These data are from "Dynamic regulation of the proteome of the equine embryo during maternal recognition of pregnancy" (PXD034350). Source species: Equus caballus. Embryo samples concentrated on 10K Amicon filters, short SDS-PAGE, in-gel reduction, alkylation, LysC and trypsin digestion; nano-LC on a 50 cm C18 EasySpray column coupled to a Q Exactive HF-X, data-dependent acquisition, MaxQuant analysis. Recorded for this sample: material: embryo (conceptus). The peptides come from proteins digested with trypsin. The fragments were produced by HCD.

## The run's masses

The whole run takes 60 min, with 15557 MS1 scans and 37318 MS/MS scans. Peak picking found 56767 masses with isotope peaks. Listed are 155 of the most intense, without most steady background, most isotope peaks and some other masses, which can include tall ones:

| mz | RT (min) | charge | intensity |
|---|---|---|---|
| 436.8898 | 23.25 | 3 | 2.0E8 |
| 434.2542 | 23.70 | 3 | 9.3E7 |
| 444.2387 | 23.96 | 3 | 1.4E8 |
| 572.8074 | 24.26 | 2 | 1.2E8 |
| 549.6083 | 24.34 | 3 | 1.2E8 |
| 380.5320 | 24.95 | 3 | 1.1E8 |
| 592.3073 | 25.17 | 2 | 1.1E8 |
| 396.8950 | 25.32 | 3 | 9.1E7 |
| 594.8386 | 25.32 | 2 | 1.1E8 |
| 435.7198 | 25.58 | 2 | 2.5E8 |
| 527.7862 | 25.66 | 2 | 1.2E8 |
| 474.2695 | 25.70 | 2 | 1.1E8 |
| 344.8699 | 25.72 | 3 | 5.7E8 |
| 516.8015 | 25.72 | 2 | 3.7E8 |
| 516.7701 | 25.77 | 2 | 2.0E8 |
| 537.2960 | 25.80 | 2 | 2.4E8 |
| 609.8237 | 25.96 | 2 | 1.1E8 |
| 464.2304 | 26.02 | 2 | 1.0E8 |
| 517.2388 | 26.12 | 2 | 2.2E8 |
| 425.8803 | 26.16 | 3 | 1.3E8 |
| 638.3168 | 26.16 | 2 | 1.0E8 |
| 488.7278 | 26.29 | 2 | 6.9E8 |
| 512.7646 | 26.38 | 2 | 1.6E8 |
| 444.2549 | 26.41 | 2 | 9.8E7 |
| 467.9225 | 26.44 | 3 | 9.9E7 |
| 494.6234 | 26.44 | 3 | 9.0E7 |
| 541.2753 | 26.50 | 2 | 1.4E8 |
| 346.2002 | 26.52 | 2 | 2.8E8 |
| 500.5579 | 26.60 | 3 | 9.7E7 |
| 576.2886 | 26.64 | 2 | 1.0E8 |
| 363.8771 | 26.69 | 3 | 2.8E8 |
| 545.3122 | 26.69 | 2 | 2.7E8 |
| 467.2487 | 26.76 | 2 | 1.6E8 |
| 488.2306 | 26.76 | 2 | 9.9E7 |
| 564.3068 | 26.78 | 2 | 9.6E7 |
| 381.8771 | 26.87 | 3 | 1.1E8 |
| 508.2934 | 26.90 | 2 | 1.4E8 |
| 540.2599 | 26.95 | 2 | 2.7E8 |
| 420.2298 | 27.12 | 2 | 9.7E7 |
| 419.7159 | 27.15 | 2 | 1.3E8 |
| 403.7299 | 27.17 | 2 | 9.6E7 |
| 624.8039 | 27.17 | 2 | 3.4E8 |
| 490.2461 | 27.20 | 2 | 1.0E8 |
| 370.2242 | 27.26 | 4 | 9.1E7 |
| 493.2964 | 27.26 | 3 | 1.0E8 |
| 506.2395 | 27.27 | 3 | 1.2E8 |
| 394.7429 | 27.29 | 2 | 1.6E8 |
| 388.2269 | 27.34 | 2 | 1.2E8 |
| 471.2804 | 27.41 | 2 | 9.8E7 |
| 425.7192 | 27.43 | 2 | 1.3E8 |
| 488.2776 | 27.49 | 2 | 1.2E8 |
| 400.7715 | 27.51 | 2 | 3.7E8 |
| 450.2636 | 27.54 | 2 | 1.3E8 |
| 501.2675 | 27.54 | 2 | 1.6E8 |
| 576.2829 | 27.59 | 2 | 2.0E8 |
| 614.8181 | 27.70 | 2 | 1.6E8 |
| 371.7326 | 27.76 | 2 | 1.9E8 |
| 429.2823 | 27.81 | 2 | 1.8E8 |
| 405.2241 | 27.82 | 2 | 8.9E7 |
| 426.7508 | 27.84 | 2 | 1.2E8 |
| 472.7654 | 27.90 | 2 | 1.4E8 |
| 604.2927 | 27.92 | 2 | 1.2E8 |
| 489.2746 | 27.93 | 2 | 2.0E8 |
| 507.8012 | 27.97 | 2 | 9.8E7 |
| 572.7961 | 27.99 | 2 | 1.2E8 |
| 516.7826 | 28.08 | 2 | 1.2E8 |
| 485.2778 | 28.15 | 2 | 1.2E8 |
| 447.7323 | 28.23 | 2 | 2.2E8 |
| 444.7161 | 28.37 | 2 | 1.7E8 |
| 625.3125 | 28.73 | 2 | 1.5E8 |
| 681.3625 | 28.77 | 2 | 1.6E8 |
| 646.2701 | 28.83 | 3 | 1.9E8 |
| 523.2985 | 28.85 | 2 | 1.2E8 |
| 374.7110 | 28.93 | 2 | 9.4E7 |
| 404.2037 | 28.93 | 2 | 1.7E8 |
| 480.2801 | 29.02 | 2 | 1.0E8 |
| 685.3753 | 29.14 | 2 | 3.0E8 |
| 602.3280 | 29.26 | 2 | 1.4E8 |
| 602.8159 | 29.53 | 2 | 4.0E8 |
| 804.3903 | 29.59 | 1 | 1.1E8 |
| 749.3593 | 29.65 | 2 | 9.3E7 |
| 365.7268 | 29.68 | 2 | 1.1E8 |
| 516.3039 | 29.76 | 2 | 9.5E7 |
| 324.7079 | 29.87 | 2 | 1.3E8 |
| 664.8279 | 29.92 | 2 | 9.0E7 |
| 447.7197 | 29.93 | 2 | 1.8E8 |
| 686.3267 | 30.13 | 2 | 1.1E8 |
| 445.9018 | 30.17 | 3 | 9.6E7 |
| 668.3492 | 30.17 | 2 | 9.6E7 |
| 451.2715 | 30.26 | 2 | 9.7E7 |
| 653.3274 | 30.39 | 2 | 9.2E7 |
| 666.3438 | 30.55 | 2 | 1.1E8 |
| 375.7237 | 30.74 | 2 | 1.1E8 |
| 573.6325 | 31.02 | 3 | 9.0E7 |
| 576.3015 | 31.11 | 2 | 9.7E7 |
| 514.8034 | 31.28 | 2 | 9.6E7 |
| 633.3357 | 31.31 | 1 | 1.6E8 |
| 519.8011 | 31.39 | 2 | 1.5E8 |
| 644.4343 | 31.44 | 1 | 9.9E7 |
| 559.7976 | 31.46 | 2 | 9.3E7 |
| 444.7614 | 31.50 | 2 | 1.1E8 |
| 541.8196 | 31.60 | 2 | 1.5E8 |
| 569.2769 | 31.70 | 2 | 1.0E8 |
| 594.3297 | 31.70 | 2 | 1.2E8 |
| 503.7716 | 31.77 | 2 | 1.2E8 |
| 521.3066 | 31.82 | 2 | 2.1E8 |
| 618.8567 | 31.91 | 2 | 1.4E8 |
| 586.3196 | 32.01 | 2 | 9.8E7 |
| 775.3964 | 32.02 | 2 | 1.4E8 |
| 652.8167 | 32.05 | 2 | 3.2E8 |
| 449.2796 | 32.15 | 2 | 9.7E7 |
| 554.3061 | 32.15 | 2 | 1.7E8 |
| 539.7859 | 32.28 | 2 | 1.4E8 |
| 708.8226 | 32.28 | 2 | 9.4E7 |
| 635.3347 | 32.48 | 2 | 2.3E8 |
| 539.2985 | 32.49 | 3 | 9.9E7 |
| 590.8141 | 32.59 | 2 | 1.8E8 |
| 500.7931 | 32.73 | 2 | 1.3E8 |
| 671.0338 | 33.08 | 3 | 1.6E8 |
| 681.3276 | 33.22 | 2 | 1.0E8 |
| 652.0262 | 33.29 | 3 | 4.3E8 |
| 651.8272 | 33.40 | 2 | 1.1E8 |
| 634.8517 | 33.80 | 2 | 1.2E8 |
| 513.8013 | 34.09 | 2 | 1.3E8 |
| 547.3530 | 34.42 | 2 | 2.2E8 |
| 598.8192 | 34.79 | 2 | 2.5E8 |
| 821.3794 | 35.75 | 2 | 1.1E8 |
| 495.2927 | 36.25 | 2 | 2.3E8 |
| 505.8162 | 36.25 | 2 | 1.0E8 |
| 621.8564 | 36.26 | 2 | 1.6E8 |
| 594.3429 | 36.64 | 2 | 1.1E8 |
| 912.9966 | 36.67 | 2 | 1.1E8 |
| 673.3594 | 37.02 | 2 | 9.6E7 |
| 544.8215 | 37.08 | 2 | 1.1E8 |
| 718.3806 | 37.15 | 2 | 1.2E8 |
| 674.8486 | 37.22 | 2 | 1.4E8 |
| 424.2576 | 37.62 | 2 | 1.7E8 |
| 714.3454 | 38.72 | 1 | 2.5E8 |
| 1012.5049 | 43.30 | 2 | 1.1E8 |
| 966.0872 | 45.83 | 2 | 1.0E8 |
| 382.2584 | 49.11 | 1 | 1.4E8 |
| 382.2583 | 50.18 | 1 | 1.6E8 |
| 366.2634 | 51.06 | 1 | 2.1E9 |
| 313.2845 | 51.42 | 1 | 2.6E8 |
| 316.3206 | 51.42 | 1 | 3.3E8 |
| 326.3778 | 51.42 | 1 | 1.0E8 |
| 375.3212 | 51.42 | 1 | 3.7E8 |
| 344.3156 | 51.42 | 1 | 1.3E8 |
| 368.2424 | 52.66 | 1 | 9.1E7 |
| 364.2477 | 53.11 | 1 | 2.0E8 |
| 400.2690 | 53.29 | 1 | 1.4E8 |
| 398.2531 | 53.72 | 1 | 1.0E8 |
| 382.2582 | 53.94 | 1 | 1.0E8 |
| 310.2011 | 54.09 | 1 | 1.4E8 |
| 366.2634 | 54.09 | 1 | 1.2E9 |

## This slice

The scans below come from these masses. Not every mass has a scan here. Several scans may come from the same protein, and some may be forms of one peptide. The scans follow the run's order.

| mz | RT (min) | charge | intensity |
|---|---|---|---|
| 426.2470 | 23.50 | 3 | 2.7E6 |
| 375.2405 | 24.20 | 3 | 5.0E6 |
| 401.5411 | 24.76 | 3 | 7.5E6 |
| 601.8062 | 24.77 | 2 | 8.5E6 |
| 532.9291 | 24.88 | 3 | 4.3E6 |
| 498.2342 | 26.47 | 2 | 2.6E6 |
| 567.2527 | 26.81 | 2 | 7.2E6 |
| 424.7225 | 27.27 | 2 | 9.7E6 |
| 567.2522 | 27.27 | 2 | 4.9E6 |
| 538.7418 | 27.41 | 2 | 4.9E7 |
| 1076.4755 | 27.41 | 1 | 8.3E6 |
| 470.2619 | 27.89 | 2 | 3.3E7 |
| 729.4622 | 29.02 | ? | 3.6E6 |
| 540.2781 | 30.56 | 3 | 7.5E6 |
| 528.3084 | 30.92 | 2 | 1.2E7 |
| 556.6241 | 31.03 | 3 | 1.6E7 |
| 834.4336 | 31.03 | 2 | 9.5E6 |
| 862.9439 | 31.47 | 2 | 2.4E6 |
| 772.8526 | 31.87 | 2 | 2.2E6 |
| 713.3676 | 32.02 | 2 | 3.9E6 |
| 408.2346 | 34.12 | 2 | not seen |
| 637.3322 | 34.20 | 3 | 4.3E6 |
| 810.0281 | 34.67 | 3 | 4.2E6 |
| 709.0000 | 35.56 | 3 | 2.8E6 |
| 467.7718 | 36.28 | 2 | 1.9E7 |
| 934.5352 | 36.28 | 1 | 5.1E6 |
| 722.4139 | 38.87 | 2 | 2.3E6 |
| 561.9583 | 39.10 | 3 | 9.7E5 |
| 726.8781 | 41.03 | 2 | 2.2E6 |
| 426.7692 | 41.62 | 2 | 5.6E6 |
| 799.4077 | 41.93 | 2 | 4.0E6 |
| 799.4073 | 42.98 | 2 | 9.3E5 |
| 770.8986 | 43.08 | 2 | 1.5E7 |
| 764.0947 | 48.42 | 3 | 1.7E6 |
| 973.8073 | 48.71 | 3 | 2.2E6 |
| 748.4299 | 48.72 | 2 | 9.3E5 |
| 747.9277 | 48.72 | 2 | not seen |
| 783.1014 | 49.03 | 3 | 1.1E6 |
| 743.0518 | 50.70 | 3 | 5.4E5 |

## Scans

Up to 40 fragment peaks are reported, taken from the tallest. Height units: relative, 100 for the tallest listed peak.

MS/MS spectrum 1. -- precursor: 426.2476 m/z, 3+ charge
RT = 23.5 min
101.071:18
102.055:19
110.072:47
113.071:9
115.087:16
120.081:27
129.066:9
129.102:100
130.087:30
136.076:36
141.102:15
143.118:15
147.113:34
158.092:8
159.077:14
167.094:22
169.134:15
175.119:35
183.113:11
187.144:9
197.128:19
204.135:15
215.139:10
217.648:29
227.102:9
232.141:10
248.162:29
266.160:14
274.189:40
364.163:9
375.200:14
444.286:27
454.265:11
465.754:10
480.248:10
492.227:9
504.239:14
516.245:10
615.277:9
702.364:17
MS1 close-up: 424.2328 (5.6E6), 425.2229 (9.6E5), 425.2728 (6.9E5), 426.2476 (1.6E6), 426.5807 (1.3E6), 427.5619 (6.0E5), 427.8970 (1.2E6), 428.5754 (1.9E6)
Likeliest peptide: HKPVLEEPVTK, 99%
Protein: Kinectin 1 (KTN1, F6X680)
Peak annotations: [(102.055, "Imm-E"), (110.072, "Imm-H"), (129.102, "y1-18"), (130.087, "y1-17"), (147.113, "y1"), (248.162, "y2"), (266.160, "b2"), (444.286, "y4"), (465.754, "b8(2+)"), (702.364, "y6")]

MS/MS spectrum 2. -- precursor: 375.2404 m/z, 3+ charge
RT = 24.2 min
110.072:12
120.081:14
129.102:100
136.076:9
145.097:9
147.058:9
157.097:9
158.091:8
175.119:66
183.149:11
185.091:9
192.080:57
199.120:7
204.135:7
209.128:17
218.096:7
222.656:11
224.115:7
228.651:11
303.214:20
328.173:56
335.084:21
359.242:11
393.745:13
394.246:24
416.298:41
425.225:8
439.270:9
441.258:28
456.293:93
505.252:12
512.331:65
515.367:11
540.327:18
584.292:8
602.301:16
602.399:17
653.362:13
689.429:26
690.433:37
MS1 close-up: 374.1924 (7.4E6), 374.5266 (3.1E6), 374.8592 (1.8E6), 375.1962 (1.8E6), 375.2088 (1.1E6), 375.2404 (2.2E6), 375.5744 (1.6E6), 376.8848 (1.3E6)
Likeliest peptide: (cam)-RLNVKPLAR, 60%
Protein: Acetyl-CoA acetyltransferase, mitochondrial (ACAT1, F7CE45), if the peptide is right
Peak annotations: [(158.091, "y1-17"), (175.119, "y1"), (228.651, "y4(2+)"), (359.242, "y3"), (439.270, "y4-17"), (441.258, "b3"), (456.293, "y4"), (512.331, "a4"), (540.327, "b4")]

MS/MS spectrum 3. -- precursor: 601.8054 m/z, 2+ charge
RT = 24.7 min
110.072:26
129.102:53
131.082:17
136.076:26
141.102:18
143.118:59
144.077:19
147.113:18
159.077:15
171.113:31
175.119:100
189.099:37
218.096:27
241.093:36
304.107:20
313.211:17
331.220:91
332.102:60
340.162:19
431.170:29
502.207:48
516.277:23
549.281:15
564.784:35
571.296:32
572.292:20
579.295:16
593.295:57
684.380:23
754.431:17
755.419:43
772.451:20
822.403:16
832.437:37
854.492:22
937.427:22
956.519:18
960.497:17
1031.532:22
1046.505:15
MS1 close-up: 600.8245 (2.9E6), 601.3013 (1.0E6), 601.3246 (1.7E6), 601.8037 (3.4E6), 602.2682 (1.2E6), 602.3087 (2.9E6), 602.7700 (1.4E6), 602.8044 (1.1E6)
Likeliest peptide: (cam)-NC(cam)VAIAADRR, 90%
Protein: Proteasome subunit beta (PSMB3, A0A9L0RCS2)
Peak annotations: [(143.118, "int VA-28"), (144.077, "a1"), (171.113, "int VA"), (175.119, "y1"), (304.107, "a2"), (313.211, "y2-18"), (331.220, "y2"), (332.102, "b2"), (431.170, "b3"), (502.207, "b4"), (516.277, "y9(2+)"), (571.296, "y5-17"), (593.295, "precursor-17(2+)"), (684.380, "y6-17"), (754.431, "y7-18"), (755.419, "y7-17"), (772.451, "y7"), (854.492, "y8-17"), (1031.532, "y9")]

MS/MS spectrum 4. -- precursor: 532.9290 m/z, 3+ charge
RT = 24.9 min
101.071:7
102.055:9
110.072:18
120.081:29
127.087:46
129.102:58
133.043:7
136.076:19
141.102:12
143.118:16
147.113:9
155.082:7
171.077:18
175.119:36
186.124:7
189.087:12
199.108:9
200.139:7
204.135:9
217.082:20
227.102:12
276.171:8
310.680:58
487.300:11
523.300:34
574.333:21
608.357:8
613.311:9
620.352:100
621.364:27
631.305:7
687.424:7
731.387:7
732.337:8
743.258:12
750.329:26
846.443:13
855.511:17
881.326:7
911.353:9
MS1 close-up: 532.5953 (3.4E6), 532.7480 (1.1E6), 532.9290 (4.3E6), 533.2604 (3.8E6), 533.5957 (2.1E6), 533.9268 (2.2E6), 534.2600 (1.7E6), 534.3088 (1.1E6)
Likeliest peptide: TDFKEEPEPGYKR via the M+1 peak, 90%
Protein: Glutamine--tRNA ligase (QARS1, F6WN90)
Peak annotations: [(102.055, "Imm-E"), (120.081, "Imm-F"), (127.087, "int PG-28"), (136.076, "Imm-Y"), (155.082, "int PG"), (175.119, "y1"), (189.087, "a2"), (199.108, "int EP-28"), (217.082, "b2"), (227.102, "int EP"), (276.171, "int FK"), (310.680, "y5(2+)"), (523.300, "y4"), (620.352, "y5"), (731.387, "y6-18"), (750.329, "b6"), (846.443, "y7")]

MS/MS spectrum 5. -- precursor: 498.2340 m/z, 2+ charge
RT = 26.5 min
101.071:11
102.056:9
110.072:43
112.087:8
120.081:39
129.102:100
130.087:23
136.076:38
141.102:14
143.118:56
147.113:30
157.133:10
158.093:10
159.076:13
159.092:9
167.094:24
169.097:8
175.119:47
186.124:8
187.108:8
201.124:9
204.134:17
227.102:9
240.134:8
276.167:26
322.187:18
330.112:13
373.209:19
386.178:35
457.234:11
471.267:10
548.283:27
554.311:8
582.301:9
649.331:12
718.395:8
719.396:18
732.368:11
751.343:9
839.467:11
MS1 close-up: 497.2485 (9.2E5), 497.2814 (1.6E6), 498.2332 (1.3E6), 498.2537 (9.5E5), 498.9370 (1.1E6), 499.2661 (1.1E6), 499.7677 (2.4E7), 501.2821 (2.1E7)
Likeliest peptide: QAM(ox)TPEFR, 99%
Protein: Serine hydroxymethyltransferase (SHMT1, A0A9L0TGS9)
Peak annotations: [(101.071, "a1"), (102.056, "Imm-E"), (112.087, "Imm-R-17"), (120.081, "Imm-F"), (158.093, "y1-17"), (175.119, "y1"), (322.187, "y2"), (330.112, "b3-17"), (548.283, "y4"), (649.331, "y5"), (732.368, "y6-64")]

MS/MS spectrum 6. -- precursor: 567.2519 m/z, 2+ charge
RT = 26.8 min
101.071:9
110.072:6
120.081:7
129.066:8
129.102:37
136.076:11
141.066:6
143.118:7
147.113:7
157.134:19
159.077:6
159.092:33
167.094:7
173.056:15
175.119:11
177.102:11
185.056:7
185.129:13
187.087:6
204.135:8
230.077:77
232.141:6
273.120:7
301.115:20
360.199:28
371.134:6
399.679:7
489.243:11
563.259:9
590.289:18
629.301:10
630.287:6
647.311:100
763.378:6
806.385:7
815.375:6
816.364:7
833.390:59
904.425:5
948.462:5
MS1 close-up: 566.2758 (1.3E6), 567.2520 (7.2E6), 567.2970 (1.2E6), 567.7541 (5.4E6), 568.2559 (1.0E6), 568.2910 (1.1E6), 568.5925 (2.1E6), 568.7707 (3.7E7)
Likeliest peptide: DGGAWGTE(cam)QR, 35%
Protein: Galectin (A0A9L0RP68), if the peptide is right
Peak annotations: [(101.071, "Imm-Q"), (129.066, "int GA"), (141.066, "int GT-18"), (159.077, "int GT"), (159.092, "Imm-W"), (173.056, "b2"), (175.119, "y1"), (230.077, "b3"), (273.120, "a4"), (301.115, "b4"), (489.243, "y3"), (590.289, "y4"), (629.301, "y5-18"), (630.287, "y5-17"), (647.311, "y5"), (815.375, "y6-18"), (816.364, "y6-17"), (833.390, "y6"), (904.425, "y7")]

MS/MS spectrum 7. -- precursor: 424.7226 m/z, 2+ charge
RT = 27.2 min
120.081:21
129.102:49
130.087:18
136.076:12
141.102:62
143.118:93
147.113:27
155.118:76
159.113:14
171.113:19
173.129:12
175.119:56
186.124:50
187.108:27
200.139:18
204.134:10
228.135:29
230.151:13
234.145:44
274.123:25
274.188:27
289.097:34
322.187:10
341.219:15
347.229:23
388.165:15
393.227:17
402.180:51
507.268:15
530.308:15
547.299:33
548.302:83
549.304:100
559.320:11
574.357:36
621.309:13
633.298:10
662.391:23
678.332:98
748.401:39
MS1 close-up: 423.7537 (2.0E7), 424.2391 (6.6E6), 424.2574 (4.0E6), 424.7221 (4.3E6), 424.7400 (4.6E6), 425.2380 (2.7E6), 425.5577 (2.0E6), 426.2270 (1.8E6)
Likeliest peptide: GLGNNAFR, 95%
Protein: Sulfotransferase (CHST4, A0A3Q2HU28)
Peak annotations: [(120.081, "Imm-F"), (143.118, "a2"), (171.113, "b2"), (175.119, "y1"), (200.139, "a3"), (228.135, "b3"), (322.187, "y2"), (393.227, "y3"), (507.268, "y4"), (621.309, "y5"), (678.332, "y6")]

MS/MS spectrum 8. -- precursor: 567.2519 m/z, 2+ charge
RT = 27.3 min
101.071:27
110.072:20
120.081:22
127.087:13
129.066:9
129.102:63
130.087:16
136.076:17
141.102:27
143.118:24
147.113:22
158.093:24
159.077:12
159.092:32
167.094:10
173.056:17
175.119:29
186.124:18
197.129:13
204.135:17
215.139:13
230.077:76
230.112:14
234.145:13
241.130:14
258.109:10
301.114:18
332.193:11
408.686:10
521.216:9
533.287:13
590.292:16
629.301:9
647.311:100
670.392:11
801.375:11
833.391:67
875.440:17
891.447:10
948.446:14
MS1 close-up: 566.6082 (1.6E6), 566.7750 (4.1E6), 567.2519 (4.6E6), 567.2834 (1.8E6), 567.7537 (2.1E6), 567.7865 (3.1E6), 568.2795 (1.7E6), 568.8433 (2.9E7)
Likeliest peptide: DGGAWGTE(cam)QR, 70%
Protein: Galectin (A0A9L0RP68), if the peptide is right
Peak annotations: [(101.071, "Imm-Q"), (129.066, "int GA"), (158.093, "y1-17"), (159.077, "int GT"), (159.092, "Imm-W"), (173.056, "b2"), (175.119, "y1"), (230.077, "b3"), (301.114, "b4"), (408.686, "y6-17(2+)"), (590.292, "y4"), (629.301, "y5-18"), (647.311, "y5"), (833.391, "y6")]

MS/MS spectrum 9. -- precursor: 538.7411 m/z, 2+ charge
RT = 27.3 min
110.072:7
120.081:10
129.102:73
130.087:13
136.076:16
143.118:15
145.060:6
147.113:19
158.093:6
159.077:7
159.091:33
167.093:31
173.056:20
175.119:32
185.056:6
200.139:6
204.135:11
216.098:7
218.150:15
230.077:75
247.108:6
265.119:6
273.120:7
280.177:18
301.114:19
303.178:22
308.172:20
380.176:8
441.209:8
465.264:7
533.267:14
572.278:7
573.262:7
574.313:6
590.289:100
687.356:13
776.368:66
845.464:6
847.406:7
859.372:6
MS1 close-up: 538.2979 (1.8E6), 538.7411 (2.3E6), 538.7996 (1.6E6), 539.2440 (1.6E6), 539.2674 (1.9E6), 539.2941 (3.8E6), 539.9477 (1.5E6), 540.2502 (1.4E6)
Likeliest peptide: DGGAWGTEQR, 99%
Protein: Galectin (A0A9L0RP68)
Peak annotations: [(145.060, "a2"), (158.093, "y1-17"), (159.077, "int GT"), (159.091, "Imm-W"), (173.056, "b2"), (175.119, "y1"), (230.077, "b3"), (273.120, "a4"), (301.114, "b4"), (303.178, "y2"), (380.176, "y6-17(2+)"), (533.267, "y4"), (572.278, "y5-18"), (573.262, "y5-17"), (590.289, "y5"), (776.368, "y6"), (847.406, "y7")]

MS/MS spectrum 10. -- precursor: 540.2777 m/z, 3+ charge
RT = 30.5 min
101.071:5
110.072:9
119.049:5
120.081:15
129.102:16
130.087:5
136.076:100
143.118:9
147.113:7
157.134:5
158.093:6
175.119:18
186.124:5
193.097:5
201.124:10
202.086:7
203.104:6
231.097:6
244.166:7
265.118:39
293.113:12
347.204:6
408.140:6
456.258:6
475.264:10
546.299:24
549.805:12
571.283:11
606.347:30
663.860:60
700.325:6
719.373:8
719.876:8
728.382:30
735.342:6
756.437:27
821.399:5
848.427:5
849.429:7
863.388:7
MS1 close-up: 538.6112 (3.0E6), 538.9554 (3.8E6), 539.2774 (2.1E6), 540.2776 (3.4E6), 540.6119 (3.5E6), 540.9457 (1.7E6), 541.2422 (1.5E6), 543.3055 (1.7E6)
Likeliest peptide: YEDLARDPLAQTAR, 99%
Protein: Sulfotransferase (CHST4, A0A3Q2HU28)
Peak annotations: [(101.071, "Imm-Q"), (136.076, "Imm-Y"), (158.093, "y1-17"), (175.119, "y1"), (265.118, "a2"), (293.113, "b2"), (347.204, "y3"), (408.140, "b3"), (456.258, "int DLAR"), (475.264, "y4"), (546.299, "y5"), (549.805, "y10(2+)"), (606.347, "y11(2+)"), (663.860, "y12(2+)"), (719.373, "y13-18(2+)"), (719.876, "y13-18(2+) iso1"), (728.382, "y13(2+)"), (756.437, "y7"), (863.388, "b7")]

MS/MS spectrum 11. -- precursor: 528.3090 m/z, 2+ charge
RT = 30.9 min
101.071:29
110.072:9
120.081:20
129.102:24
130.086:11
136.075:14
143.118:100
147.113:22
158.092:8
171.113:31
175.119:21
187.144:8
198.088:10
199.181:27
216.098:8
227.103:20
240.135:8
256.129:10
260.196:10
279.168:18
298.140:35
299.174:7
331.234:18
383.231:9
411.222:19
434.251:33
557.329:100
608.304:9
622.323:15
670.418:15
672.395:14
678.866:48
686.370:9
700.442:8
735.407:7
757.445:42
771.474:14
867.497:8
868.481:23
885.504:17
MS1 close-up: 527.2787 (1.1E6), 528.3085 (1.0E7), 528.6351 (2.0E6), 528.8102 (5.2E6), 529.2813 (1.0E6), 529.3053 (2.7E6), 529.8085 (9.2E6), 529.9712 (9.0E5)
Likeliest peptide: AVQSLPEALK, 99%
Protein: Sulfotransferase (CHST4, A0A3Q2HU28)
Peak annotations: [(101.071, "Imm-Q"), (129.102, "y1-18"), (130.086, "y1-17"), (143.118, "a2"), (147.113, "y1"), (171.113, "b2"), (198.088, "int QS-18"), (216.098, "int QS"), (227.103, "int PE"), (260.196, "y2"), (279.168, "y5(2+)"), (298.140, "int PEA"), (299.174, "b3"), (331.234, "y3"), (411.222, "int LPEA"), (434.251, "y8-18(2+)"), (557.329, "y5"), (670.418, "y6"), (757.445, "y7"), (867.497, "y8-18"), (868.481, "y8-17"), (885.504, "y8")]

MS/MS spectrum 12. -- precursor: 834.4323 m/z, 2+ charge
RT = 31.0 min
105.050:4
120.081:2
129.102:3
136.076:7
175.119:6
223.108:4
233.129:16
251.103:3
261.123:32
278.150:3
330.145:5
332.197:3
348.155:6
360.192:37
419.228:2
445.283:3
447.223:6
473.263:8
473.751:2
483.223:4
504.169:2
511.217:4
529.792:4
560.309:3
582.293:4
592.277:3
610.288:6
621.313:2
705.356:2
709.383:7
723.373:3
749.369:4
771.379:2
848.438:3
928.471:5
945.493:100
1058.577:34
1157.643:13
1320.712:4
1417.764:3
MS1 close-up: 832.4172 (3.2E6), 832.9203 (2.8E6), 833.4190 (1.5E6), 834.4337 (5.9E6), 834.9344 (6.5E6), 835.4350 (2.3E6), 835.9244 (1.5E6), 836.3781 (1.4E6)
Likeliest peptide: YSPYVLPVQC(cam)TGKR, 99%
Protein: Sodium/potassium-transporting ATPase subunit beta (ATP1B1, F6PN44)
Peak annotations: [(136.076, "Imm-Y"), (175.119, "y1"), (223.108, "a2"), (233.129, "int PY-28"), (251.103, "b2"), (261.123, "int PY"), (330.145, "b3-18"), (348.155, "b3"), (360.192, "int PYV"), (447.223, "int SPYV"), (483.223, "a4"), (511.217, "b4"), (529.792, "y9(2+)"), (582.293, "a5"), (592.277, "b5-18"), (610.288, "b5"), (621.313, "y5"), (705.356, "b6-18"), (709.383, "y12(2+)"), (723.373, "b6"), (749.369, "y6"), (848.438, "y7"), (928.471, "y8-17"), (945.493, "y8"), (1058.577, "y9"), (1157.643, "y10"), (1320.712, "y11"), (1417.764, "y12")]

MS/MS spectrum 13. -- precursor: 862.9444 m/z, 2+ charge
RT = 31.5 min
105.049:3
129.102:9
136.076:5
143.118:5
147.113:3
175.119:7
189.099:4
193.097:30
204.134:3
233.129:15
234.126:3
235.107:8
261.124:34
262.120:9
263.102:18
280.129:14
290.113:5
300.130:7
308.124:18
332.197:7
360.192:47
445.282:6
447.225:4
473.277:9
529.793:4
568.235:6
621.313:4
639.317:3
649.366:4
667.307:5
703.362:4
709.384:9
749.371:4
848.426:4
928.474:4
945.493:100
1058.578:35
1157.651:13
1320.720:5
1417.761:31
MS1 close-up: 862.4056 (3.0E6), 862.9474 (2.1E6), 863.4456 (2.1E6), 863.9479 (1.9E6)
Relative to scan 12, this peptide measures about 57.02 Da heavier. Recurring here: that scan's y6, y8, y9, y9(2+), y10, y11, y12 and y12(2+). Shifted by that mass: scan 12's b2 to 308.124, b4 to 568.235, b5 to 667.307.
Likeliest peptide: (cam)-YSPYVLPVQC(cam)TGKR, 70%
Protein: Sodium/potassium-transporting ATPase subunit beta (ATP1B1, F6PN44), if the peptide is right
Peak annotations: [(136.076, "Imm-Y"), (175.119, "y1"), (193.097, "a1"), (233.129, "int PY-28"), (261.124, "int PY"), (280.129, "a2"), (290.113, "b2-18"), (308.124, "b2"), (360.192, "int PYV"), (447.225, "int SPYV"), (473.277, "int PYVL"), (529.793, "y9(2+)"), (568.235, "b4"), (621.313, "y5"), (639.317, "a5"), (667.307, "b5"), (709.384, "y12(2+)"), (749.371, "y6"), (928.474, "y8-17"), (945.493, "y8"), (1058.578, "y9"), (1157.651, "y10"), (1320.720, "y11"), (1417.761, "y12")]

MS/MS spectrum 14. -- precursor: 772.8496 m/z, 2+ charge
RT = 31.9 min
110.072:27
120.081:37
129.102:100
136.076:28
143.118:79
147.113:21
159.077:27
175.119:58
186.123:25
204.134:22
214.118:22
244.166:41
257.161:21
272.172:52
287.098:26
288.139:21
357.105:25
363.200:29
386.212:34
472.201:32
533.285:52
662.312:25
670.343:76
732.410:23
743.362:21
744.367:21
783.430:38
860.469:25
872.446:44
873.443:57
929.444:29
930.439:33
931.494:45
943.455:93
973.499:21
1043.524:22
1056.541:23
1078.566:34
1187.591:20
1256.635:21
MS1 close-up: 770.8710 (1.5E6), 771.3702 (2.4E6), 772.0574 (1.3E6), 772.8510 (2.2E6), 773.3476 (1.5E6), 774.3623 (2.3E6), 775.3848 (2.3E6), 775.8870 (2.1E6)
Likeliest peptide: DSD(cam)NLC(cam)LHFNPR, 30% or D(cam)SDNLC(cam)LHFNPR, 25% or (cam)-DSDNLC(cam)LHFNPR, 15%
Protein: Galectin (A0A9L0RP68), if the peptide is right
Peak annotations (best match): [(110.072, "Imm-H"), (120.081, "Imm-F"), (175.119, "y1"), (272.172, "y2"), (357.105, "b3-18"), (386.212, "y3"), (533.285, "y4"), (670.343, "y5"), (783.430, "y6"), (943.455, "y7"), (1056.541, "y8")]

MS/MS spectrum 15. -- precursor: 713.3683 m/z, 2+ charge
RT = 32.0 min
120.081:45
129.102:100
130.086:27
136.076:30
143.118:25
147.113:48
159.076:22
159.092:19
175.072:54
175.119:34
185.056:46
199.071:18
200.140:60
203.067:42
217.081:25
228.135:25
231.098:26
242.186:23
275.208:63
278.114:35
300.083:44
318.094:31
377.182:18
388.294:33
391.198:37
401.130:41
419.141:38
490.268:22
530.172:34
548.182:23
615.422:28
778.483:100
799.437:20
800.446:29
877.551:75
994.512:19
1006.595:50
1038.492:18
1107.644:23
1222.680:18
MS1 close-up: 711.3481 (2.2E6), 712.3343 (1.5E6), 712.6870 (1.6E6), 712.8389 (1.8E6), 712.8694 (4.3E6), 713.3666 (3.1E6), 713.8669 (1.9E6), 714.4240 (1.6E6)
Likeliest peptide: DSDTEVYNIIKK via the M+1 peak, 99%
Protein: Serine hydroxymethyltransferase (SHMT1, A0A9L0TGS9)
Peak annotations: [(129.102, "y1-18"), (130.086, "y1-17"), (136.076, "Imm-Y"), (147.113, "y1"), (175.072, "a2"), (185.056, "b2-18"), (199.071, "int DT-18"), (200.140, "int NI-28"), (203.067, "b2"), (217.081, "int DT"), (228.135, "int NI"), (231.098, "int TE"), (242.186, "int IK"), (275.208, "y2"), (278.114, "int YN"), (300.083, "b3-18"), (318.094, "b3"), (377.182, "int VYN"), (388.294, "y3"), (391.198, "int YNI"), (401.130, "b4-18"), (419.141, "b4"), (490.268, "int VYNI"), (530.172, "b5-18"), (548.182, "b5"), (615.422, "y5"), (778.483, "y6"), (877.551, "y7"), (1006.595, "y8"), (1107.644, "y9"), (1222.680, "y10")]

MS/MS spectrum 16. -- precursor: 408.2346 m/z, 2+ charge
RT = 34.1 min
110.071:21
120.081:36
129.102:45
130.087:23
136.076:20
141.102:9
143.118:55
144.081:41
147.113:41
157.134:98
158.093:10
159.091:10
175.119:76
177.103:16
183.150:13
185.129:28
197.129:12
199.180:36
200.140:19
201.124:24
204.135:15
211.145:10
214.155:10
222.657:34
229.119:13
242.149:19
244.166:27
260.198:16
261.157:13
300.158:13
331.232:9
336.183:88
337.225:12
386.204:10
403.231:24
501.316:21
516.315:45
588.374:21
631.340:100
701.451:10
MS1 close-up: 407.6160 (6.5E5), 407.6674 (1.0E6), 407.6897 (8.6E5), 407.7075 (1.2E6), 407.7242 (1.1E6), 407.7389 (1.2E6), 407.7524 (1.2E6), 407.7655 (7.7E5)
Likeliest peptide: ALDLLDR, 55%
Protein: Isochorismatase domain containing 2 (ISOC2, F6TAP4), if the peptide is right
Peak annotations: [(157.134, "a2"), (158.093, "y1-17"), (175.119, "y1"), (185.129, "b2"), (300.158, "b3"), (386.204, "y3-17"), (403.231, "y3"), (516.315, "y4"), (631.340, "y5")]

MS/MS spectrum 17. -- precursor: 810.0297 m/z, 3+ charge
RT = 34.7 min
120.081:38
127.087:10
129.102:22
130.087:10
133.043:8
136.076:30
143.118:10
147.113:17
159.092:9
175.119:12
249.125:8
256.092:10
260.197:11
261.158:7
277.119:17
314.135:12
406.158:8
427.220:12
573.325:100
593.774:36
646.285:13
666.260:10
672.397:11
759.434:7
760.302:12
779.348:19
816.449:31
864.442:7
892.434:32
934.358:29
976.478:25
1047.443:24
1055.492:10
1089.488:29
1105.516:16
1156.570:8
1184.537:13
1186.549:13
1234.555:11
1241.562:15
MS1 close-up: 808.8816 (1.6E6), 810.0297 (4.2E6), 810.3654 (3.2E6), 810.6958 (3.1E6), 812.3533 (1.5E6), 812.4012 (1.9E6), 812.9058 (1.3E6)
Likeliest peptide: DSAQK(carb)DDMIFEEC(cam)GSVPSELK, 75% or (carb)-DSAQKDDMIFEEC(cam)GSVPSELK, 5%
Protein: Sodium/potassium-transporting ATPase subunit beta (ATP1B1, F6PN44), if the peptide is right
Peak annotations (best match): [(120.081, "Imm-F"), (129.102, "y1-18"), (130.087, "y1-17"), (133.043, "Imm-C(cam)"), (147.113, "y1"), (249.125, "int FE-28"), (256.092, "b3-18"), (260.197, "y2"), (261.158, "int IF"), (277.119, "int FE"), (314.135, "int PSE"), (406.158, "int FEE"), (427.220, "int PSEL"), (573.325, "y5"), (672.397, "y6"), (816.449, "y8"), (934.358, "b8"), (976.478, "y9"), (1047.443, "b9"), (1105.516, "y10"), (1234.555, "y11")]

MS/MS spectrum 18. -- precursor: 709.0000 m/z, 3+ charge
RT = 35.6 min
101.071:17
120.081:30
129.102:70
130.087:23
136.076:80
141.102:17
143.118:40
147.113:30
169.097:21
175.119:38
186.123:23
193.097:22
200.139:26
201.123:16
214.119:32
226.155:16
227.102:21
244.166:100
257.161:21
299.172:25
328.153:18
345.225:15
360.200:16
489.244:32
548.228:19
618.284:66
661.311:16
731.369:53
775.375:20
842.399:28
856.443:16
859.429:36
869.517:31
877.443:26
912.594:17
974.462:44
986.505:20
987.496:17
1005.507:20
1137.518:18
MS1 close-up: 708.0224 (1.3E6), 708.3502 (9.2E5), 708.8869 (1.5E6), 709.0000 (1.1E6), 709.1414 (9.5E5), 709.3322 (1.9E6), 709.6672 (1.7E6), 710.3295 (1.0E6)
Likeliest peptide: VNPETGYINYDQLEENAR, 99%
Protein: Serine hydroxymethyltransferase (SHMT1, A0A9L0TGS9)
Peak annotations: [(101.071, "Imm-Q"), (136.076, "Imm-Y"), (175.119, "y1"), (186.123, "a2"), (214.119, "b2"), (328.153, "int PET"), (360.200, "y3"), (489.244, "y4"), (618.284, "y5"), (731.369, "y6"), (842.399, "y7-17"), (859.429, "y7"), (974.462, "y8"), (1137.518, "y9")]

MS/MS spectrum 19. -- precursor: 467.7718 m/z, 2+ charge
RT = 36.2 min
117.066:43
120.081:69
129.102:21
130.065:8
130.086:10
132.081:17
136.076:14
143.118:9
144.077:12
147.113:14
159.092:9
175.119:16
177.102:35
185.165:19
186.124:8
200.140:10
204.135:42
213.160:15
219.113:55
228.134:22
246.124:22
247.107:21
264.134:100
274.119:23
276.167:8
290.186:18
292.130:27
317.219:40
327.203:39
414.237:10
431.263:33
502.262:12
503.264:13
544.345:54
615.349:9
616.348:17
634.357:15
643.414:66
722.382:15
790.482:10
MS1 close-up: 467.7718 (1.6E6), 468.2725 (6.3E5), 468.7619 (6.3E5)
Likeliest peptide: (cam)-SFVLNLGK, 90%
Protein: Galectin (A0A9L0RP68)
Peak annotations: [(117.066, "a1"), (120.081, "Imm-F"), (129.102, "y1-18"), (130.086, "y1-17"), (147.113, "y1"), (185.165, "int VL-28"), (186.124, "y2-18"), (200.140, "int LN-28"), (204.135, "y2"), (213.160, "int VL"), (228.134, "int LN"), (264.134, "a2"), (274.119, "b2-18"), (292.130, "b2"), (317.219, "y3"), (327.203, "int VLN"), (414.237, "y4-17"), (431.263, "y4"), (544.345, "y5"), (643.414, "y6"), (790.482, "y7")]

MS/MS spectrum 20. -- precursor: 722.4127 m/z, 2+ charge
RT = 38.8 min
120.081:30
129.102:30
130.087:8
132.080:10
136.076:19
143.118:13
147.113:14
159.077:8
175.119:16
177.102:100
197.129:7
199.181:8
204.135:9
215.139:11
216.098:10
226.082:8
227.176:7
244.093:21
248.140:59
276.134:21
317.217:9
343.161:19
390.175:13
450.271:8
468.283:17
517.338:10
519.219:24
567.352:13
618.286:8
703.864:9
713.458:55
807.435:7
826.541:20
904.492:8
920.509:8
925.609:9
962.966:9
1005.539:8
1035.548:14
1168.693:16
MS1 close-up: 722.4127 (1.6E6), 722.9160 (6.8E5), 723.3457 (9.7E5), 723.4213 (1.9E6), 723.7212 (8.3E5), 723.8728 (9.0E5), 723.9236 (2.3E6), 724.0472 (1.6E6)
Likeliest peptide: (cam)-FANEVIPVTVAVK, 70%
Protein: Acetyl-CoA acetyltransferase, mitochondrial (ACAT1, F7CE45), if the peptide is right
Peak annotations: [(120.081, "Imm-F"), (129.102, "y1-18"), (130.087, "y1-17"), (147.113, "y1"), (177.102, "a1"), (197.129, "int PV"), (216.098, "int NE-28"), (226.082, "int NE-18"), (244.093, "int NE"), (248.140, "a2"), (276.134, "b2"), (317.217, "y3"), (343.161, "int NEV"), (390.175, "b3"), (468.283, "int PVTVA"), (517.338, "y5"), (519.219, "b4"), (567.352, "int PVTVAV"), (618.286, "b5"), (713.458, "y7"), (826.541, "y8"), (925.609, "y9"), (1168.693, "y11")]

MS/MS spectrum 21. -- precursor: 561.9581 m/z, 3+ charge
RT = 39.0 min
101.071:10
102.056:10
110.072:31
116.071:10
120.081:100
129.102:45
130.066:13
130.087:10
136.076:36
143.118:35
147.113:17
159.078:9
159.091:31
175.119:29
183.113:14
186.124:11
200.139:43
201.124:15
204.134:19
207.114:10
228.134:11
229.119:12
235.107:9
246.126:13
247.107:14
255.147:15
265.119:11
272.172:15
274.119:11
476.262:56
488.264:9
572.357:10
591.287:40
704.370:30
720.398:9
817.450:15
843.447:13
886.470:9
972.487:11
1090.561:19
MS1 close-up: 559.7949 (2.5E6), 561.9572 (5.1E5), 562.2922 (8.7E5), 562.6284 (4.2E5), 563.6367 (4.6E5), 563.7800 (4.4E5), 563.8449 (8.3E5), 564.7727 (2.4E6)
Likeliest peptide: NLTQHSWLLDGFPR, 99%
Protein: GTP:AMP phosphotransferase AK3, mitochondrial (AK3, A0A5F5PGT1)
Peak annotations: [(101.071, "Imm-Q"), (110.072, "Imm-H"), (120.081, "Imm-F"), (159.091, "Imm-W"), (175.119, "y1"), (200.139, "a2"), (201.124, "int LD-28"), (228.134, "b2"), (229.119, "int LD"), (255.147, "y2-17"), (272.172, "y2"), (274.119, "int SW"), (476.262, "y4"), (591.287, "y5"), (704.370, "y6"), (817.450, "y7"), (1090.561, "y9")]

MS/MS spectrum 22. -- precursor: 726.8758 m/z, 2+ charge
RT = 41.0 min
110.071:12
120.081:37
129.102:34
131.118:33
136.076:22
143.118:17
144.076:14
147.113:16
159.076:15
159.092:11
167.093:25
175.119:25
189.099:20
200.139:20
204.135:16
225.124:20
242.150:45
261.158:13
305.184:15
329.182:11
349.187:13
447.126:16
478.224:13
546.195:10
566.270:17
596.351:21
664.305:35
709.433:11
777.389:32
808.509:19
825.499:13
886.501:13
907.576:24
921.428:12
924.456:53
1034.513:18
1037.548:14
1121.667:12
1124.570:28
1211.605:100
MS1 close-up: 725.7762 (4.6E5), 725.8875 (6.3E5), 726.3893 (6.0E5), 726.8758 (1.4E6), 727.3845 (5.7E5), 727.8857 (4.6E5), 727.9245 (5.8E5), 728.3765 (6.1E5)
Likeliest peptide: LQSSLFLWESSR, 99%
Protein: Sulfotransferase (CHST4, A0A3Q2HU28)
Peak annotations: [(120.081, "Imm-F"), (159.092, "Imm-W"), (175.119, "y1"), (225.124, "b2-17"), (242.150, "b2"), (261.158, "int LF"), (329.182, "b3"), (349.187, "y3"), (478.224, "y4"), (664.305, "y5"), (777.389, "y6"), (924.456, "y7"), (1037.548, "y8"), (1124.570, "y9"), (1211.605, "y10")]

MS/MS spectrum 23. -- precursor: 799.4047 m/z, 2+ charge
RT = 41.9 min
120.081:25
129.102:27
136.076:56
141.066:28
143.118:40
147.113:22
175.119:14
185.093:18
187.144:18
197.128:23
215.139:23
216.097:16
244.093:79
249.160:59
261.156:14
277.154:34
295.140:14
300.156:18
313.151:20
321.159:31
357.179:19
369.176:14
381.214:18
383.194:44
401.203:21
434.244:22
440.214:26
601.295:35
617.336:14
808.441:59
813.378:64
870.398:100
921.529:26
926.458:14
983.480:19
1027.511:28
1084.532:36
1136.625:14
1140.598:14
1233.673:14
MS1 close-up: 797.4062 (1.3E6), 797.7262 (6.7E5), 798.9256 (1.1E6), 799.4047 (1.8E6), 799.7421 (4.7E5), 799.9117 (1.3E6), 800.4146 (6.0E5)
Likeliest peptide: AD(cam)LTITLPDGYSFK, 40% or (cam)-ADLTITLPDGYSFK, 35%
Protein: Galectin (A0A9L0RP68), if the peptide is right
Peak annotations (best match): [(120.081, "Imm-F"), (129.102, "y1-18"), (136.076, "Imm-Y"), (147.113, "y1"), (216.097, "a2"), (244.093, "b2"), (277.154, "y2-17"), (357.179, "b3"), (381.214, "y3"), (383.194, "int LPDG"), (440.214, "b4-18"), (601.295, "y5"), (813.378, "y7"), (926.458, "y8"), (1027.511, "y9"), (1140.598, "y10")]

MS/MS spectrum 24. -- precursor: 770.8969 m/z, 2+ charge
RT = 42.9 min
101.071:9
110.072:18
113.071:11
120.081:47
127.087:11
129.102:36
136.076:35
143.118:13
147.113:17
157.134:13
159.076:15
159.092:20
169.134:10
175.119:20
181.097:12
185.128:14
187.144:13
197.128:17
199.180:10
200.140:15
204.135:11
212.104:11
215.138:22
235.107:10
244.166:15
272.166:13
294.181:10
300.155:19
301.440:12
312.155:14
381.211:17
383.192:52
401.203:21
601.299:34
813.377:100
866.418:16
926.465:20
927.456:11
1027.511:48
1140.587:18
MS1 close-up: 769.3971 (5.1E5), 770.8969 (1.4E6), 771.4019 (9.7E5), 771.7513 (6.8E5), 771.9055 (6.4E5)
Likeliest peptide: ADLTITLPDGYSFK, 98%
Protein: Galectin (A0A9L0RP68)
Peak annotations: [(120.081, "Imm-F"), (129.102, "y1-18"), (136.076, "Imm-Y"), (147.113, "y1"), (159.076, "a2"), (187.144, "int LT-28"), (197.128, "int LT-18"), (215.138, "int LT"), (235.107, "int SF"), (294.181, "y2"), (300.155, "b3"), (381.211, "y3"), (383.192, "b4-18"), (401.203, "b4"), (601.299, "y5"), (813.377, "y7"), (926.465, "y8"), (1027.511, "y9"), (1140.587, "y10")]

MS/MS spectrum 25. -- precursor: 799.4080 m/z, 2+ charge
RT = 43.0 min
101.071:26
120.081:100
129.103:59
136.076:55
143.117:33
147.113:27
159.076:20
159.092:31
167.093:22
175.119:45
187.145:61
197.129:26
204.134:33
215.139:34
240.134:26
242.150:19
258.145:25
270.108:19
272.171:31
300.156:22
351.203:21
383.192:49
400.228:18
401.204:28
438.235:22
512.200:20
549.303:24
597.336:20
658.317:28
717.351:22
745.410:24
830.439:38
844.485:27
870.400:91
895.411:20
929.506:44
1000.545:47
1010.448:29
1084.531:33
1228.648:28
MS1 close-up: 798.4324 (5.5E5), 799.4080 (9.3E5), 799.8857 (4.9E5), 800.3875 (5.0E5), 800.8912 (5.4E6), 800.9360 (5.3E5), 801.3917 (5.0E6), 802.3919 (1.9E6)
Likeliest peptide: no confident match

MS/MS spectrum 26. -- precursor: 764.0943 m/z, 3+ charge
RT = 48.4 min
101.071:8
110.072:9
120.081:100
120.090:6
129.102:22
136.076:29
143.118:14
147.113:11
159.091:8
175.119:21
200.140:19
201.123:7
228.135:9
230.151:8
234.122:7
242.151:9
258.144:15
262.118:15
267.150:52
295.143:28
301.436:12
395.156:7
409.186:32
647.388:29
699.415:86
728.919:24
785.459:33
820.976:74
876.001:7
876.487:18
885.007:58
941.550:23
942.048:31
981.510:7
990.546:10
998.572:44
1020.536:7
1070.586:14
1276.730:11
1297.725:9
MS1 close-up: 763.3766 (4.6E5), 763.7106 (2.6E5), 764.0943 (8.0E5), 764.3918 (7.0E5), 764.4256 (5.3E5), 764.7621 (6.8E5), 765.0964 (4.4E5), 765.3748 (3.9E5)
Likeliest peptide: FFNLQALYPLLRDPSLNLR, 99%
Protein: Sulfotransferase (CHST4, A0A3Q2HU28)
Peak annotations: [(101.071, "Imm-Q"), (120.081, "Imm-F"), (136.076, "Imm-Y"), (175.119, "y1"), (200.140, "int NL-28"), (201.123, "int SL"), (228.135, "int NL"), (234.122, "int FN-28"), (242.151, "int LQ"), (262.118, "int FN"), (267.150, "a2"), (295.143, "b2"), (409.186, "b3"), (647.388, "y11(2+)"), (699.415, "y6"), (728.919, "y12(2+)"), (785.459, "y13(2+)"), (820.976, "y14(2+)"), (876.001, "y15-18(2+)"), (876.487, "y15-17(2+)"), (885.007, "y15(2+)"), (941.550, "y16(2+)"), (942.048, "y16(2+) iso1"), (998.572, "y17(2+)"), (1276.730, "y11-17")]

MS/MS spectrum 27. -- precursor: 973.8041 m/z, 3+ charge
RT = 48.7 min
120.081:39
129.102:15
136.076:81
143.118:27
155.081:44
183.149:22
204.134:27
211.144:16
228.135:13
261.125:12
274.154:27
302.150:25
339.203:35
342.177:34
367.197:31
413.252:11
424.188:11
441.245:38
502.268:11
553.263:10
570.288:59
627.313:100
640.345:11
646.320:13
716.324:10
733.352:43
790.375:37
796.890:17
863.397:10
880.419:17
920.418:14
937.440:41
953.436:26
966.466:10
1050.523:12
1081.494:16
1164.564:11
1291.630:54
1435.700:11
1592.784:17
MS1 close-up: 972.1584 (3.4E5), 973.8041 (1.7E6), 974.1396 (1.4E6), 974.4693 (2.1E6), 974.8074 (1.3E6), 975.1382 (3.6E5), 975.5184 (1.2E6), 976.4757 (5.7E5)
Likeliest peptide: (cam)-IGNVEYFGLGGYPGFPLQYYPYYGK, 75%
Protein: Sodium/potassium-transporting ATPase subunit beta (ATP1B1, F6PN44), if the peptide is right
Peak annotations: [(120.081, "Imm-F"), (129.102, "y1-18"), (136.076, "Imm-Y"), (143.118, "a1"), (155.081, "int PG"), (183.149, "int PL-28"), (204.134, "y2"), (211.144, "int PL"), (228.135, "b2"), (261.125, "int YP"), (302.150, "int PGF"), (339.203, "int PLQ"), (342.177, "b3"), (367.197, "y3"), (413.252, "a4"), (424.188, "int YYP"), (441.245, "b4"), (502.268, "int PLQY"), (553.263, "b5-17"), (570.288, "b5"), (627.313, "y5"), (640.345, "int PGFPLQ"), (646.320, "y10(2+)"), (716.324, "b6-17"), (733.352, "b6"), (790.375, "y6"), (796.890, "y13(2+)"), (863.397, "b7-17"), (880.419, "b7"), (920.418, "b8-17"), (937.440, "b8"), (953.436, "y7"), (1050.523, "b9"), (1081.494, "y8"), (1164.564, "b11"), (1291.630, "y10"), (1592.784, "y13")]

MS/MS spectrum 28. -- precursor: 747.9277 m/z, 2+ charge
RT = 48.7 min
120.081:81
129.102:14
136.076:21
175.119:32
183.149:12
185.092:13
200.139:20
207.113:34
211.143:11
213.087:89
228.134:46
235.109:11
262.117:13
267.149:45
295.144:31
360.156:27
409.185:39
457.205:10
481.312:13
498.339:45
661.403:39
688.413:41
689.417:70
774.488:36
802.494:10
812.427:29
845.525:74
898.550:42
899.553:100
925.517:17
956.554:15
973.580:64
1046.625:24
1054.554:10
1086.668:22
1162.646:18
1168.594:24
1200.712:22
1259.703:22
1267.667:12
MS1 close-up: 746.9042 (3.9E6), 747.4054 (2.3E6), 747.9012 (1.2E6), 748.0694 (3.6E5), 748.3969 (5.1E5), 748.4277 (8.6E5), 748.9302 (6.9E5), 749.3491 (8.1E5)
Relative to scan 26, the neutral mass is about 795.42 Da lighter. Recurring here: that scan's b2, b3 and y1.
Likeliest peptide: FFNLQALYPLLR, 99%
Protein: Sulfotransferase (CHST4, A0A3Q2HU28)
Peak annotations: [(120.081, "Imm-F"), (136.076, "Imm-Y"), (175.119, "y1"), (183.149, "int PL-28"), (211.143, "int PL"), (262.117, "int FN"), (267.149, "a2"), (295.144, "b2"), (409.185, "b3"), (481.312, "y4-17"), (498.339, "y4"), (661.403, "y5"), (774.488, "y6"), (845.525, "y7"), (956.554, "y8-17"), (973.580, "y8"), (1086.668, "y9"), (1200.712, "y10")]
Further peaks fit a co-eluting peptide: INVNEIFYDLVR/2 at m/z 747.90, with b2 228.134, y6 812.427, y7 925.517, y8 1054.554, y9 1168.594, y10 1267.667

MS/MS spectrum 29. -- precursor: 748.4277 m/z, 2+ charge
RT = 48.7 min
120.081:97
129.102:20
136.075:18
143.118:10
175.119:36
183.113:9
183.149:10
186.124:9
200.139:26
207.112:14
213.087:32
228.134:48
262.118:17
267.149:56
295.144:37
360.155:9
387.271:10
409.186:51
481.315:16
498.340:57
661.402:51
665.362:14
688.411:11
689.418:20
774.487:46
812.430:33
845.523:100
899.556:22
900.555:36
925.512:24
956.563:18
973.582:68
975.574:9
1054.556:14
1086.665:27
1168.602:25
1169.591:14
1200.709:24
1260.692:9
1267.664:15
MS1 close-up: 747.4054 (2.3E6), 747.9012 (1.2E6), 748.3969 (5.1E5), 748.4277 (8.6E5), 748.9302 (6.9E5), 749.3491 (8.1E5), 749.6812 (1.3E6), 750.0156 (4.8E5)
Likeliest peptide: FFNLQALYPLLR via the M+1 peak, 99%
Protein: Sulfotransferase (CHST4, A0A3Q2HU28)
Peak annotations: [(120.081, "Imm-F"), (136.075, "Imm-Y"), (175.119, "y1"), (200.139, "int NL-28"), (228.134, "int NL"), (262.118, "int FN"), (267.149, "a2"), (295.144, "b2"), (409.186, "b3"), (481.315, "y4-17"), (498.340, "y4"), (661.402, "y5"), (774.487, "y6"), (845.523, "y7"), (956.563, "y8-17"), (973.582, "y8"), (1086.665, "y9"), (1200.709, "y10")]

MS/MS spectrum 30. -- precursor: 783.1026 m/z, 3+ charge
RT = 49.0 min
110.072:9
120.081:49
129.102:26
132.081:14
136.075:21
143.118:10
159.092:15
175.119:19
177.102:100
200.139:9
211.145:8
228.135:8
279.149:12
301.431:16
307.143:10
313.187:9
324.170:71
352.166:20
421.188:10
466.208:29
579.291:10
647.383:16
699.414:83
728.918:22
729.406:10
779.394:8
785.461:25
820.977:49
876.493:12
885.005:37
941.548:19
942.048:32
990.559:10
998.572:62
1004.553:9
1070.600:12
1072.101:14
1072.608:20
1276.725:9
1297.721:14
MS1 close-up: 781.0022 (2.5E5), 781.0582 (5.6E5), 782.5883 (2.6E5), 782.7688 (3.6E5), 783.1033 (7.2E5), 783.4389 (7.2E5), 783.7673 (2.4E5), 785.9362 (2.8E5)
Compared with scan 26, this peptide measures about 57.02 Da heavier. The peaks in common include that scan's y6, y11(2+), y12(2+), y13(2+), y14(2+), y15(2+), y16(2+) and y17(2+). Shifted by that mass: that scan's b2 to 352.166, b3 to 466.208.
Likeliest peptide: (cam)-FFNLQALYPLLRDPSLNLR, 80%
Protein: Sulfotransferase (CHST4, A0A3Q2HU28), if the peptide is right
Peak annotations: [(120.081, "Imm-F"), (136.075, "Imm-Y"), (175.119, "y1"), (177.102, "a1"), (200.139, "int NL-28"), (211.145, "int PL"), (228.135, "int NL"), (313.187, "int LQA"), (324.170, "a2"), (352.166, "b2"), (466.208, "b3"), (579.291, "b4"), (647.383, "y11(2+)"), (699.414, "y6"), (728.918, "y12(2+)"), (785.461, "y13(2+)"), (820.977, "y14(2+)"), (876.493, "y15-17(2+)"), (885.005, "y15(2+)"), (941.548, "y16(2+)"), (942.048, "y16(2+) iso1"), (998.572, "y17(2+)"), (1072.101, "y18(2+)"), (1072.608, "y18(2+) iso1"), (1276.725, "y11-17")]

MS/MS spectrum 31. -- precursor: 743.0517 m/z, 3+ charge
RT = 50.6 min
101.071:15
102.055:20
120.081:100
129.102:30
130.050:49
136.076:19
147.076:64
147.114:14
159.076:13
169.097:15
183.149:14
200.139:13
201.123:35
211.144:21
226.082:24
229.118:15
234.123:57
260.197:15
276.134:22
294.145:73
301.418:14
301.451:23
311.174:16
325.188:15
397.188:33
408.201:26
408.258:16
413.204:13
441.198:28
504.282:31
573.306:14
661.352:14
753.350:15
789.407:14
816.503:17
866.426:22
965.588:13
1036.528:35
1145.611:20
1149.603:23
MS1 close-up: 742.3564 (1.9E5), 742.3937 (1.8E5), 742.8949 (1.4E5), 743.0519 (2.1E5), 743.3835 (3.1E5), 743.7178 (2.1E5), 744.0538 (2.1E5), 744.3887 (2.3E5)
Likeliest peptide: (cam)-EPVPDTGLLGLFQGQNPLFQ, 30% or E(cam)PVPDTGLLGLFQGQNPLFQ, 5%
Protein: Isochorismatase domain containing 2 (ISOC2, F6TAP4), if the peptide is right
Peak annotations (best match): [(101.071, "Imm-Q"), (102.055, "Imm-E"), (120.081, "Imm-F"), (130.050, "y1-17"), (147.076, "y1"), (159.076, "a1"), (183.149, "int PL-28"), (211.144, "int PL"), (276.134, "y2-18"), (294.145, "y2"), (325.188, "int NPL"), (413.204, "int VPDT"), (504.282, "y4"), (753.350, "b7"), (866.426, "b8"), (1036.528, "b10"), (1149.603, "b11")]

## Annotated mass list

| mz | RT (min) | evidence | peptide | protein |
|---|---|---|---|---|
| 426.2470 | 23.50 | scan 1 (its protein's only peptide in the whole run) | HKPVLEEPVTK | KTN1 (rests on one peptide) |
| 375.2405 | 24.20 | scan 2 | (cam)-RLNVKPLAR (uncertain) | ACAT1, if the peptide is right |
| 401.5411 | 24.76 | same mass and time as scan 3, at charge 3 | (cam)-NC(cam)VAIAADRR | PSMB3 |
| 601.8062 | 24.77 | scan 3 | (cam)-NC(cam)VAIAADRR | PSMB3 |
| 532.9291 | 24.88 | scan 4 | TDFKEEPEPGYKR via the M+1 peak | QARS1 |
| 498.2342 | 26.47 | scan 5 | QAM(ox)TPEFR | SHMT1 |
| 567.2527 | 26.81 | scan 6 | DGGAWGTE(cam)QR (only a guess) | Galectin (A0A9L0RP68), if the peptide is right |
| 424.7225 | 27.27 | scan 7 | GLGNNAFR | CHST4 |
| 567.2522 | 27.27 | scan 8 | DGGAWGTE(cam)QR (uncertain) | Galectin (A0A9L0RP68), if the peptide is right |
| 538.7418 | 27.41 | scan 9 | DGGAWGTEQR | Galectin (A0A9L0RP68) |
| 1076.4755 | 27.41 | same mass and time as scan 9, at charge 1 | DGGAWGTEQR | Galectin (A0A9L0RP68) |
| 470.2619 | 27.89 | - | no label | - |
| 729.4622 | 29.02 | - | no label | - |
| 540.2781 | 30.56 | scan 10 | YEDLARDPLAQTAR | CHST4 |
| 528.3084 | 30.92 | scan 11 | AVQSLPEALK | CHST4 |
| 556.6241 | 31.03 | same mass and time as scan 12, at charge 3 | YSPYVLPVQC(cam)TGKR | ATP1B1 |
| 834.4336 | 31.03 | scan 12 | YSPYVLPVQC(cam)TGKR | ATP1B1 |
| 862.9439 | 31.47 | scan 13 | (cam)-YSPYVLPVQC(cam)TGKR (uncertain) | ATP1B1, if the peptide is right |
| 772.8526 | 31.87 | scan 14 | DSD(cam)NLC(cam)LHFNPR (only a guess) | Galectin (A0A9L0RP68), if the peptide is right |
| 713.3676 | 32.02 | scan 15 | DSDTEVYNIIKK via the M+1 peak | SHMT1 |
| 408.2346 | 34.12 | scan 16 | ALDLLDR (uncertain) | ISOC2, if the peptide is right |
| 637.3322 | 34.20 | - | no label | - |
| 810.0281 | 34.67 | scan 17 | DSAQK(carb)DDMIFEEC(cam)GSVPSELK (uncertain) | ATP1B1, if the peptide is right |
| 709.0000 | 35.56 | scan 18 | VNPETGYINYDQLEENAR | SHMT1 |
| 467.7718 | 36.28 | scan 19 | (cam)-SFVLNLGK | Galectin (A0A9L0RP68) |
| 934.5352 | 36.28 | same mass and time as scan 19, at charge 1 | (cam)-SFVLNLGK | Galectin (A0A9L0RP68) |
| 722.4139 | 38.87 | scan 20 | (cam)-FANEVIPVTVAVK (uncertain) | ACAT1, if the peptide is right |
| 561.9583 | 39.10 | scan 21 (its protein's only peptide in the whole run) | NLTQHSWLLDGFPR | AK3 (rests on one peptide) |
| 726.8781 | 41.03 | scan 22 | LQSSLFLWESSR | CHST4 |
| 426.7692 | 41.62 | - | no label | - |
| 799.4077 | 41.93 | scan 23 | AD(cam)LTITLPDGYSFK (only a guess) | Galectin (A0A9L0RP68), if the peptide is right |
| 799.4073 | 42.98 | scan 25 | no label | - |
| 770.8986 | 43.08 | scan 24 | ADLTITLPDGYSFK | Galectin (A0A9L0RP68) |
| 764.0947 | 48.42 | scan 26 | FFNLQALYPLLRDPSLNLR | CHST4 |
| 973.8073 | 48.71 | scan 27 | (cam)-IGNVEYFGLGGYPGFPLQYYPYYGK (uncertain) | ATP1B1, if the peptide is right |
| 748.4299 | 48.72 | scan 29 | FFNLQALYPLLR via the M+1 peak | CHST4 |
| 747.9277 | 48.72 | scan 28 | FFNLQALYPLLR | CHST4 |
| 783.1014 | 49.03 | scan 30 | (cam)-FFNLQALYPLLRDPSLNLR (uncertain) | CHST4, if the peptide is right |
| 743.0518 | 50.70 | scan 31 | (cam)-EPVPDTGLLGLFQGQNPLFQ (only a guess) | ISOC2, if the peptide is right |

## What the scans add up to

- Scans 5, 15 and 18: 3 peptides of Serine hydroxymethyltransferase (SHMT1, A0A9L0TGS9). These scans cover residues 74-85, 220-237 and 364-371 of its 530 residues.
- Scans 7, 10, 11, 22, 26, 28 and 29: 6 peptides of Sulfotransferase (CHST4, A0A3Q2HU28). These scans cover residues 121-132, 184-202, 262-271, 279-292 and 317-324 of its 392 residues. Scan 30 may belong here too.
- Scans 9, 19 and 24: 3 peptides of Galectin (A0A9L0RP68). These scans cover residues 30-37, 65-74 and 95-108 of its 149 residues. Scans 6, 8, 14 and 23 may belong here too.